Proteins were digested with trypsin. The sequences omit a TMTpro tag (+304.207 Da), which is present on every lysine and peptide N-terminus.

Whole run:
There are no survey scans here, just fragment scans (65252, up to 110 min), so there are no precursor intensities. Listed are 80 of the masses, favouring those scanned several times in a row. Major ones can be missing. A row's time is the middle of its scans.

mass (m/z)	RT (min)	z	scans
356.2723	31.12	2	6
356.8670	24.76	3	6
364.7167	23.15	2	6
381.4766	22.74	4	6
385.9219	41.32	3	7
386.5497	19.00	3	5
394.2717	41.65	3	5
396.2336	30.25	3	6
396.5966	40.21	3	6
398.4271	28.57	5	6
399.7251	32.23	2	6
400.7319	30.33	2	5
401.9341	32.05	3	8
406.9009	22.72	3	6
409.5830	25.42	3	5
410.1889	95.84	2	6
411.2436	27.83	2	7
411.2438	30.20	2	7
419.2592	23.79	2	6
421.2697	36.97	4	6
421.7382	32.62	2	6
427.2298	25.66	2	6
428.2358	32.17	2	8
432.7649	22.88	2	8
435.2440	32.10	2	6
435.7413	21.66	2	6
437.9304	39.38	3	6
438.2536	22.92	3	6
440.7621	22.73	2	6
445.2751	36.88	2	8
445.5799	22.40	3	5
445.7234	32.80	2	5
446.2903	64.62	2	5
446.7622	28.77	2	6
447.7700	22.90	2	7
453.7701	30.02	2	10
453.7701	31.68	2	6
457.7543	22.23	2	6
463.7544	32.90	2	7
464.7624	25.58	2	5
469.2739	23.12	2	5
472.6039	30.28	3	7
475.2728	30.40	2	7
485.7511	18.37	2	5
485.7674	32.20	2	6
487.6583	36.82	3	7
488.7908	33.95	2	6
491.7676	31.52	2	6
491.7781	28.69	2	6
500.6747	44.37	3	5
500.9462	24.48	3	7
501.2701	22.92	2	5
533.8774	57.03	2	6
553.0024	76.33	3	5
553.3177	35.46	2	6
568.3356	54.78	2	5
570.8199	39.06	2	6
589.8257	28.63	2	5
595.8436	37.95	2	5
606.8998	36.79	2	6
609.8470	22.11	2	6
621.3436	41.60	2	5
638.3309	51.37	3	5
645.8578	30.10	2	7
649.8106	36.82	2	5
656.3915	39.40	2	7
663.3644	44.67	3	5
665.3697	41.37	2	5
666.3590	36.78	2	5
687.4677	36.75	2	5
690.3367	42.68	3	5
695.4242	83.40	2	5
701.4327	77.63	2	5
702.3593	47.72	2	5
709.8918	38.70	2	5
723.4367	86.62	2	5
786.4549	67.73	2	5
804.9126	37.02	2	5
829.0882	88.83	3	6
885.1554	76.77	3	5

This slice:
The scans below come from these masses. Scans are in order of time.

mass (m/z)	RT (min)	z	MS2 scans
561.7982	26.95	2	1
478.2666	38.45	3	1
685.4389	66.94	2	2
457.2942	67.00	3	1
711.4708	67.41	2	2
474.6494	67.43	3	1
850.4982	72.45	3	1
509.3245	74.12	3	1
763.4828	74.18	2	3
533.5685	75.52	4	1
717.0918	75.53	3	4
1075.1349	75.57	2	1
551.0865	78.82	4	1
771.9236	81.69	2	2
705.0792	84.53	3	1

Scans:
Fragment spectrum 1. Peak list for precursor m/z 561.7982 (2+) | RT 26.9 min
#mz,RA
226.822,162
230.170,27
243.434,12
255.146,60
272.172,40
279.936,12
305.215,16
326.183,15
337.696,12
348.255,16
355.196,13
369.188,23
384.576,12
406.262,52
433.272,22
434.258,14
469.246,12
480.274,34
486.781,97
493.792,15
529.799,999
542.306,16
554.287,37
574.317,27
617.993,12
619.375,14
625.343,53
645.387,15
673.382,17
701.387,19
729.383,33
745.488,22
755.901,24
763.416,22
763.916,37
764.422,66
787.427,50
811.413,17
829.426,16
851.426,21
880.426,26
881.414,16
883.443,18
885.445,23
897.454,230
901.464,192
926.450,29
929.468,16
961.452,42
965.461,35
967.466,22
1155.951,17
Fragment annotation: 255.146 y2-NH3, 272.172 y2, 305.215 tag ion, 369.188 y3-NH3, 406.262 a1, 434.258 b1, 529.799 precursor-CH4SO²⁺, 542.306 y5, 574.317 b3-CH4SO, 625.343 y6-CH4SO, 673.382 b4-CH4SO, 787.427 b5-CH4SO, 851.426 b5
Top candidate: EM[Oxidation]GVNPR 0.90

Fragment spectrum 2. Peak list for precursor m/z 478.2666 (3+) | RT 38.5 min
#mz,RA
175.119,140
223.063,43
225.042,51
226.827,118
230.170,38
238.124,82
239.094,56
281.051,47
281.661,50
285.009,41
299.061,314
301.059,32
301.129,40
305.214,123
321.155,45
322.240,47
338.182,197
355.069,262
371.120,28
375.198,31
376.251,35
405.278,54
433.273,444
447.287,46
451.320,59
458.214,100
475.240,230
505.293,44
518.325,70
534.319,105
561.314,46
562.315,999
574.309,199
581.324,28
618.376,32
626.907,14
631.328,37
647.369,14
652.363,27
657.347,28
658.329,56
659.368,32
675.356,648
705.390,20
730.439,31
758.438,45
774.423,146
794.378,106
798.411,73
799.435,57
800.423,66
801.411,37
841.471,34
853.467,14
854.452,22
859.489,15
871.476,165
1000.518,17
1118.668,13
Fragment annotation: 175.119 y1, 238.124 y3²⁺, 301.129 internal HY, 305.214 tag ion, 321.155 y2-NH3, 338.182 y2, 405.278 a1, 433.273 b1, 458.214 y3-NH3, 475.240 y3, 534.319 a2, 562.315 b2, 574.309 y4, 657.347 y5-H2O, 658.329 y5-NH3, 659.368 b3, 675.356 y5, 730.439 a4, 758.438 b4, 774.423 y6, 841.471 b5-H2O, 853.467 y7-H2O, 854.452 y7-NH3, 859.489 b5, 871.476 y7, 1000.518 y8
Top candidate: QEPVTVHYR 0.99

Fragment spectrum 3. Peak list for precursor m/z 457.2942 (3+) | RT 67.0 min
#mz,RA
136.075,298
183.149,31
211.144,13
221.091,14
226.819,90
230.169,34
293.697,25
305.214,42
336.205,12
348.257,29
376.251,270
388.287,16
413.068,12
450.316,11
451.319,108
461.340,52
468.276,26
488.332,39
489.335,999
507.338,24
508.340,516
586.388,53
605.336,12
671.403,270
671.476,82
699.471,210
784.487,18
Fragment annotation: 136.075 Y immonium, 183.149 internal LP-CO, 211.144 internal LP, 221.091 internal YG, 305.214 tag ion, 336.205 y3²⁺, 348.257 a1, 376.251 b1, 451.319 y1, 461.340 a2, 489.335 b2, 508.340 y2, 586.388 b3, 671.403 y3, 671.476 a4, 699.471 b4, 784.487 y4
Top candidate: ALPIYGK 0.99

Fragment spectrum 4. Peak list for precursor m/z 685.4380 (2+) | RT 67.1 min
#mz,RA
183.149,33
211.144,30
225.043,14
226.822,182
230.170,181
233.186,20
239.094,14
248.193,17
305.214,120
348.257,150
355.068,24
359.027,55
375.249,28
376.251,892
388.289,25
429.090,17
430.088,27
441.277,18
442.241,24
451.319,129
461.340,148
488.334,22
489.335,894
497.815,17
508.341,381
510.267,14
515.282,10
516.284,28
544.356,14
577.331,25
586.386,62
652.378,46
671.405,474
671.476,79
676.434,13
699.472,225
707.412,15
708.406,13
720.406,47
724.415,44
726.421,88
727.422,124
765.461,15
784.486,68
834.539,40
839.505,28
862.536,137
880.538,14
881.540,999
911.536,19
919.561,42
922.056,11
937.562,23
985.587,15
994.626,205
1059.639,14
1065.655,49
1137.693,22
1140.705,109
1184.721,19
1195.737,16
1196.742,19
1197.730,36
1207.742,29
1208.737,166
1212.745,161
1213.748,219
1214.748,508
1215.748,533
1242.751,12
Same neutral mass as scan 3, in a different charge state and at about the same time. Shared peaks include scan 3's b1, b2, b3, b4, y1, y2, y3 and y4.
Fragment annotation: 183.149 internal LP-CO, 211.144 internal LP, 305.214 tag ion, 348.257 a1, 376.251 b1, 441.277 y5²⁺, 451.319 y1, 461.340 a2, 489.335 b2, 497.815 y6²⁺, 508.341 y2, 586.386 b3, 671.405 y3, 671.476 a4, 676.434 precursor-H2O²⁺, 699.472 b4, 784.486 y4, 834.539 a5, 862.536 b5, 881.540 y5, 919.561 b6, 994.626 y6
Top candidate: ALPIYGK 0.99

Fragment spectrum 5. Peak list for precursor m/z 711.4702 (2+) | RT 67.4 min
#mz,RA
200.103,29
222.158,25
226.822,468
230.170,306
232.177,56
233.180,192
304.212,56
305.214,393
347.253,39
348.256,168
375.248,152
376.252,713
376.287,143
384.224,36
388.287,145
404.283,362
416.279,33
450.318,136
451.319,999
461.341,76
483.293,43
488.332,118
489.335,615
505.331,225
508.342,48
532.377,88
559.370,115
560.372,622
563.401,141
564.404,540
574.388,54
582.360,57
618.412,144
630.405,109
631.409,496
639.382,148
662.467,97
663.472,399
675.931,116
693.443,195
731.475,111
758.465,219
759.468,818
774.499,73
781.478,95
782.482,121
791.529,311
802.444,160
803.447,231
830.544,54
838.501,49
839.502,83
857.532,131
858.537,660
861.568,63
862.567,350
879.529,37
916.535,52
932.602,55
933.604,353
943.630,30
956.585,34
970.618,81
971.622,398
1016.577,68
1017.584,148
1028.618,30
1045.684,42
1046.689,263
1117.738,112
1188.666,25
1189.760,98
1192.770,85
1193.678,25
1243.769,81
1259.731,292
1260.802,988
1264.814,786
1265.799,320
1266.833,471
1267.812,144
Fragment annotation: 200.103 internal AQ, 305.214 tag ion, 348.256 a1, 376.252 b1, 384.224 internal LAAQ, 451.319 y1, 461.341 a2, 489.335 b2, 532.377 a3, 560.372 b3, 564.404 y2, 631.409 b4, 663.472 y3, 731.475 a5, 759.468 b5, 774.499 y4-NH3, 791.529 y4, 830.544 a6, 858.537 b6, 862.567 y5, 933.604 y6, 943.630 a7, 971.622 b7, 1046.689 y7
Top candidate: ALAAQVLK 0.99
Likely interfering peptide: VTIYGMK/2 at m/z 710.43, with 505.331 b2, 582.360 y2, 618.412 b3, 639.382 y3, 781.478 b4, 802.444 y4, 838.501 b5, 1016.577 y6

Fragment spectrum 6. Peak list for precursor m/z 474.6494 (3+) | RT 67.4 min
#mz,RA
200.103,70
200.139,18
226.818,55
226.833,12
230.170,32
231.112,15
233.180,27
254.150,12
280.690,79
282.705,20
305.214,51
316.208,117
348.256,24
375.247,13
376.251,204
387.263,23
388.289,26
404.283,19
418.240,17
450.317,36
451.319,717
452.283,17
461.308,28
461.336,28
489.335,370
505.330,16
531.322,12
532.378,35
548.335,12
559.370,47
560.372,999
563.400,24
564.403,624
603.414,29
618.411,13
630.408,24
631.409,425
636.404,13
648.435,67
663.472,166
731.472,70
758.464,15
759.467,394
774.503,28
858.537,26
The same neutral mass as scan 5, in a different charge state and at about the same time. Recurring here: scan 5's b2, b3, b4, b5, b6, y1, y2 and y3.
Fragment annotation: 200.103 internal AQ, 282.705 y2²⁺, 305.214 tag ion, 348.256 a1, 376.251 b1, 451.319 y1, 461.336 a2, 489.335 b2, 532.378 a3, 560.372 b3, 564.403 y2, 603.414 a4, 631.409 b4, 663.472 y3, 731.472 a5, 759.467 b5, 774.503 y4-NH3, 858.537 b6
Top candidate: ALAAQVLK 0.99

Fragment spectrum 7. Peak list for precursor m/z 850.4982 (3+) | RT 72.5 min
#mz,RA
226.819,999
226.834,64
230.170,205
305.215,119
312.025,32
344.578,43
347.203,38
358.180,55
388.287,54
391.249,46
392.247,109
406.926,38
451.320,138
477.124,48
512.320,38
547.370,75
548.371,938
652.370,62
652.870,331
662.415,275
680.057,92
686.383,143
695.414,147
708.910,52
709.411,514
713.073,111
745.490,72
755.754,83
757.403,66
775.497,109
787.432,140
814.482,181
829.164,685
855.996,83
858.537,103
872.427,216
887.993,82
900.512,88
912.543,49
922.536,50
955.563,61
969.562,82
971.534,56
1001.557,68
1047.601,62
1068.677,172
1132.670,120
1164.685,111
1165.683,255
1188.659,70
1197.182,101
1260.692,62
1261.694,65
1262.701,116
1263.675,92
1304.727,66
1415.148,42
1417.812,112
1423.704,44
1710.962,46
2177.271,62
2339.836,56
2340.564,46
Fragment annotation: 305.215 tag ion, 358.180 internal PLM[Oxidation], 392.247 b1, 451.320 y1, 548.371 y2, 652.870 b6²⁺, 662.415 y3, 709.411 b7²⁺, 757.403 b4, 775.497 y4, 814.482 b9²⁺, 829.164 precursor-CH4SO³⁺, 858.537 y5-CH4SO, 872.427 b5, 887.993 b10²⁺, 922.536 y5, 1001.557 b12²⁺, 1068.677 y7-CH4SO, 1132.670 y7, 1304.727 b6, 1417.812 b7
Top candidate: STYTDKLPLM[Oxidation]INPK 0.99

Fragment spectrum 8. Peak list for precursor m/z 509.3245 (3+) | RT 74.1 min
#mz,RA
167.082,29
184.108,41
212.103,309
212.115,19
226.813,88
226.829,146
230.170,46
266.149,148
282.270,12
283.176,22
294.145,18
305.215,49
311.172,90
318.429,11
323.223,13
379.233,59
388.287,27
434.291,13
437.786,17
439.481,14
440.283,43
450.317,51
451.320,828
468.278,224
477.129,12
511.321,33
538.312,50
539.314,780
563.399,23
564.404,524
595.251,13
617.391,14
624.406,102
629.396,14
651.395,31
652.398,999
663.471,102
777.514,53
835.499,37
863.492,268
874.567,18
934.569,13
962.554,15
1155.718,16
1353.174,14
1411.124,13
Fragment annotation: 184.108 internal PN-CO, 212.103 internal PN, 305.215 tag ion, 311.172 internal PNV, 434.291 y1-NH3, 437.786 y5²⁺, 440.283 a1, 451.320 y1, 468.278 b1, 511.321 a2, 539.314 b2, 564.404 y2, 624.406 a3, 652.398 b3, 663.471 y3, 777.514 y4, 835.499 a5, 863.492 b5, 874.567 y5, 934.569 a6, 962.554 b6
Top candidate: YALPNVIK 0.99

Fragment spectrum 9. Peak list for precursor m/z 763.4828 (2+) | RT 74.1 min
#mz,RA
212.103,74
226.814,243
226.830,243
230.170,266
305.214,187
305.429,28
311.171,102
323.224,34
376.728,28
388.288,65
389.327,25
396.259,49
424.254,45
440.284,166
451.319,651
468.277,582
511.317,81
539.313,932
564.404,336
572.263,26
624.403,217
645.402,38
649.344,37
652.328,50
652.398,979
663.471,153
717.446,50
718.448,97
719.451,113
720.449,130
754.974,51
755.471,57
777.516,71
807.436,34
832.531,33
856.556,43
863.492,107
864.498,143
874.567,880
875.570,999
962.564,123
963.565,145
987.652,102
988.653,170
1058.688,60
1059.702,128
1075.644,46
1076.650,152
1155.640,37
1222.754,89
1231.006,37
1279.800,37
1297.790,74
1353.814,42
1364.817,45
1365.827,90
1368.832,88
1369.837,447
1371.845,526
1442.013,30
The same neutral mass as scan 8, in a different charge state and at about the same time. Shared peaks include that scan's b3, b5, b6, y1, y2, y3, y4 and y5.
Fragment annotation: 212.103 internal PN, 305.214 tag ion, 311.171 internal PNV, 424.254 internal LPNV, 440.284 a1, 451.319 y1, 468.277 b1, 511.317 a2, 539.313 b2, 564.404 y2, 624.403 a3, 652.398 b3, 663.471 y3, 754.974 precursor-NH3²⁺, 755.471 precursor-NH3²⁺ isotope, 777.516 y4, 863.492 b5, 874.567 y5, 962.564 b6, 963.565 b6 isotope, 987.652 y6, 1058.688 y7, 1075.644 b7
Top candidate: YALPNVIK 0.99

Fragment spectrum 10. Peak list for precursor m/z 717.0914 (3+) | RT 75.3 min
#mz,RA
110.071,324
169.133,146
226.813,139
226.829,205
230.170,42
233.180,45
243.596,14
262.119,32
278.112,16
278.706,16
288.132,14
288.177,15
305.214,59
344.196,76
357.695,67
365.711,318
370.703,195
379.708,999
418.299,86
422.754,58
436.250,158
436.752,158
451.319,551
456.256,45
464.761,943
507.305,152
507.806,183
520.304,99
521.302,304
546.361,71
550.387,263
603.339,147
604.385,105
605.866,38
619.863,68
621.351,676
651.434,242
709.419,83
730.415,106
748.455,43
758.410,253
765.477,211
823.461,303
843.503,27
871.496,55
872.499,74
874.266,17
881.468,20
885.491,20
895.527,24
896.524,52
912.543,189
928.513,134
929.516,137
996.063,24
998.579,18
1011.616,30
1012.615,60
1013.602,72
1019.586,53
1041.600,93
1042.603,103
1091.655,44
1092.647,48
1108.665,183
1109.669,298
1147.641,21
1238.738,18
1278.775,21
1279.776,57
Fragment annotation: 110.071 H immonium, 262.119 internal FN, 305.214 tag ion, 344.196 internal PVF, 370.703 b5-H2O²⁺, 379.708 b5²⁺, 436.250 b6²⁺, 436.752 b6²⁺ isotope, 451.319 y1, 464.761 b7²⁺, 520.304 b3, 521.302 b8²⁺, 550.387 y2, 603.339 b4-H2O, 621.351 b4, 651.434 y3, 730.415 a5, 748.455 y4-NH3, 758.410 b5, 765.477 y4, 843.503 a6, 871.496 b6, 912.543 y5, 928.513 b7, 929.516 b7 isotope, 1011.616 y6, 1013.602 a8, 1041.600 b8, 1042.603 b8 isotope, 1108.665 y7, 1278.775 y9
Top candidate: GGTTHIGLPVFNTVK 0.99

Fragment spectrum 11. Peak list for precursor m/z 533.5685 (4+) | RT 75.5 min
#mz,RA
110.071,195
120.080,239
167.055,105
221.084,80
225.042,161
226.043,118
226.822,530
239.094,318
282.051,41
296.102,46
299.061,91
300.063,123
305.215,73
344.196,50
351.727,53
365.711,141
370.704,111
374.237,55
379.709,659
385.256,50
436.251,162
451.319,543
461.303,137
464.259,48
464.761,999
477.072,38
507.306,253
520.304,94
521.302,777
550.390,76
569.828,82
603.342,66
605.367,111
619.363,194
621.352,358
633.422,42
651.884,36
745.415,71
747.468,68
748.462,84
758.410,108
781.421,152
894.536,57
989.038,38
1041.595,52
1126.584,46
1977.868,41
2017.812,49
Relative to scan 10, this peptide measures about 18.01 Da lighter. Recurring here: scan 10's b5, b5²⁺, b6²⁺, b7²⁺, b8, b8²⁺, y1 and y2. Moved by the same mass: that scan's y3 to 633.422, y4 to 747.468, y5 to 894.536.
Fragment annotation: 110.071 H immonium, 120.080 F immonium, 305.215 tag ion, 344.196 internal PVF, 370.704 b5-H2O²⁺, 374.237 y4²⁺, 379.709 b5²⁺, 436.251 b6²⁺, 451.319 y1, 464.761 b7²⁺, 520.304 b3, 521.302 b8²⁺, 550.390 y2, 569.828 b9²⁺, 603.342 b4-H2O, 619.363 b10²⁺, 621.352 b4, 633.422 y3, 747.468 y4, 758.410 b5, 894.536 y5, 1041.595 b8
Top candidate: GGTTHIGLPVFNT[Dehydrated]VK 0.90

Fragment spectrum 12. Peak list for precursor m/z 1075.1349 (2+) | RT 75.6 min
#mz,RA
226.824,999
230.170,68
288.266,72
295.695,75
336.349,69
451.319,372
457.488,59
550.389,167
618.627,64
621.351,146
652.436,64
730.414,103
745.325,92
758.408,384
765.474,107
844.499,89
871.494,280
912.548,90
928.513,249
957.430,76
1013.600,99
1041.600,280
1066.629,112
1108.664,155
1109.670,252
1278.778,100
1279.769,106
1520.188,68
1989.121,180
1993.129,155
Same neutral mass as scan 10, in a different charge state and at about the same time. Shared peaks include that scan's b7, b8, y1, y2, y4, y5, y7 and y9.
Fragment annotation: 451.319 y1, 550.389 y2, 621.351 b4, 730.414 a5, 758.408 b5, 765.474 y4, 871.494 b6, 912.548 y5, 928.513 b7, 1013.600 a8, 1041.600 b8, 1066.629 precursor-NH3²⁺, 1108.664 y7, 1278.778 y9
Top candidate: GGTTHIGLPVFNTVK 0.99

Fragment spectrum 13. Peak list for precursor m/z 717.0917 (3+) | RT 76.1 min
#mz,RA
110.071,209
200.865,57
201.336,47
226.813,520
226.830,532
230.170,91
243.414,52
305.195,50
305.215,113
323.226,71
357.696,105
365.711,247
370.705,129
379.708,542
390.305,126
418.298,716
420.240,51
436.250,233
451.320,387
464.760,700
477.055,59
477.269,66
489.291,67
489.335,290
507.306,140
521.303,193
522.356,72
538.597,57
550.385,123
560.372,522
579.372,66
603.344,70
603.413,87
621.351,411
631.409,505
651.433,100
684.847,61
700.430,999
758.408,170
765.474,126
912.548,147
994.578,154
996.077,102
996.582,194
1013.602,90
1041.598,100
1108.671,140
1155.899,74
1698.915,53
The same precursor as scan 10. Recurring here: scan 10's b8, b8²⁺, y1, y2, y3, y4, y5 and y7.
Fragment annotation: 110.071 H immonium, 305.215 tag ion, 370.705 b5-H2O²⁺, 379.708 b5²⁺, 436.250 b6²⁺, 451.320 y1, 464.760 b7²⁺, 521.303 b8²⁺, 550.385 y2, 603.344 b4-H2O, 621.351 b4, 651.433 y3, 758.408 b5, 765.474 y4, 912.548 y5, 994.578 y6-NH3, 1013.602 a8, 1041.598 b8, 1108.671 y7
Top candidate: GGTTHIGLPVFNTVK 0.99

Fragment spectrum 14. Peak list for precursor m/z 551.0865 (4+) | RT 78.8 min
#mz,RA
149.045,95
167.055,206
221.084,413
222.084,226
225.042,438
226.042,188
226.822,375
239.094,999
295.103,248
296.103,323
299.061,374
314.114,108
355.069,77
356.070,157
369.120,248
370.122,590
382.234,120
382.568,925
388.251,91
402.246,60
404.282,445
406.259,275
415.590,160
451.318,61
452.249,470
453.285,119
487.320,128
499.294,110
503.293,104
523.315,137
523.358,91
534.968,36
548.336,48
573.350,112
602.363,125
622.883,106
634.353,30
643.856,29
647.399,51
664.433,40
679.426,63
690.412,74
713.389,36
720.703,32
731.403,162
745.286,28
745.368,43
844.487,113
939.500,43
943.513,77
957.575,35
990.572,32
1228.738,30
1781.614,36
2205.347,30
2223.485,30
Fragment annotation: 382.568 b5³⁺, 402.246 y4, 415.590 b6³⁺, 453.285 b7³⁺, 499.294 b2, 503.293 y5, 573.350 b5²⁺, 602.363 y6, 622.883 b6²⁺, 647.399 internal VKD, 679.426 b7²⁺, 713.389 y7-H2O, 731.403 y7, 844.487 y8, 957.575 y9
Top candidate: GHVKDVILEVTGGIR 0.99

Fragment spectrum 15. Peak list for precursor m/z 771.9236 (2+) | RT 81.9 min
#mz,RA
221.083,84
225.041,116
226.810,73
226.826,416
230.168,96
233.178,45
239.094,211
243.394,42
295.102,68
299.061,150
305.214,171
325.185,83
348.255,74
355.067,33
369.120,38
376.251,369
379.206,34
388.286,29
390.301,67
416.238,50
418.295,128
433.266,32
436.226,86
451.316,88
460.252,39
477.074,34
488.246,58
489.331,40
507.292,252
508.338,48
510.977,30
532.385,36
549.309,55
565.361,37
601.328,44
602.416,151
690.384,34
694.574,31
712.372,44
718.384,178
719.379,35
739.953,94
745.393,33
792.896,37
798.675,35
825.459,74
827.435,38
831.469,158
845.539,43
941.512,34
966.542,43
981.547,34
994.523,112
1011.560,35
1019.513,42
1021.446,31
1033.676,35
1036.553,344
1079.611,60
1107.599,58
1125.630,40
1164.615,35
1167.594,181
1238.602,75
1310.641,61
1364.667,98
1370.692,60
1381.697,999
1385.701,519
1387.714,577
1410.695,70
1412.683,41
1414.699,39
Fragment annotation: 305.214 tag ion, 325.185 internal PNL, 348.255 a1, 376.251 b1, 379.206 y3, 436.226 y4, 488.246 internal PNLY, 507.292 b2, 549.309 y5, 601.328 internal PNLYI, 712.372 y6, 718.384 b4, 825.459 y7, 831.469 b5, 966.542 a6, 994.523 b6, 1019.513 y9-NH3, 1036.553 y9, 1107.599 b7, 1167.594 y10
Top candidate: AMPNLYIGFGR 0.99

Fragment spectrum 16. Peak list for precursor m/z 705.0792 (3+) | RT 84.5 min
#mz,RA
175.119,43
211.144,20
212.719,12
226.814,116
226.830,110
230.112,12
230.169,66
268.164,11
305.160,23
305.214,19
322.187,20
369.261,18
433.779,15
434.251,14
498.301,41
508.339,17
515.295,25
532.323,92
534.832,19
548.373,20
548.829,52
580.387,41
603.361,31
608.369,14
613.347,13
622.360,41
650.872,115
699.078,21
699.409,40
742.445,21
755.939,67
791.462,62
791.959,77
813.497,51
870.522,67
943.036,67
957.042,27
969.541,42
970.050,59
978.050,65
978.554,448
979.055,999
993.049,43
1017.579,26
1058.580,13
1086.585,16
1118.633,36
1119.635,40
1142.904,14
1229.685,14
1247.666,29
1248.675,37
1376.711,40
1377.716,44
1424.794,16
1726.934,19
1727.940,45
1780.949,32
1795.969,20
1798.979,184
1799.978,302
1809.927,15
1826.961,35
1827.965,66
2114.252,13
Fragment annotation: 175.119 y1, 268.164 internal GPL, 305.160 y2-NH3, 305.214 tag ion, 322.187 y2, 369.261 b1²⁺, 433.779 b2²⁺, 498.301 b3²⁺, 515.295 y4-NH3, 532.323 y4, 548.829 b4²⁺, 603.361 y5, 613.347 b5-H2O²⁺, 622.360 b5²⁺, 650.872 b6²⁺, 699.078 precursor-H2O³⁺, 699.409 b7²⁺, 755.939 b8²⁺, 791.462 b9²⁺, 791.959 b9²⁺ isotope, 813.497 y7, 870.522 y8, 970.050 b12²⁺, 1017.579 y9, 1118.633 y10, 1119.635 y10 isotope, 1229.685 y11-H2O, 1247.666 y11, 1248.675 y11 isotope, 1376.711 y12, 1377.716 y12 isotope
Top candidate: KEETFGPLAPLFR 0.99

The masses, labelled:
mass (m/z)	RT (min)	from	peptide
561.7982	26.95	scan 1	EM[Oxidation]GVNPR
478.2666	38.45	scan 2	QEPVTVHYR
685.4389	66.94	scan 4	ALPIYGK
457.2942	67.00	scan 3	ALPIYGK
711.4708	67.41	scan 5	ALAAQVLK
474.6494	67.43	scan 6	ALAAQVLK
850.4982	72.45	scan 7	STYTDKLPLM[Oxidation]INPK
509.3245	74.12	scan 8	YALPNVIK
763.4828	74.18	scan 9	YALPNVIK
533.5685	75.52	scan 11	GGTTHIGLPVFNT[Dehydrated]VK
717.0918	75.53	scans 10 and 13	GGTTHIGLPVFNTVK
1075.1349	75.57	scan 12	GGTTHIGLPVFNTVK
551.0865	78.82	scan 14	GHVKDVILEVTGGIR
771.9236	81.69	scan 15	AMPNLYIGFGR
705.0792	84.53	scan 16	KEETFGPLAPLFR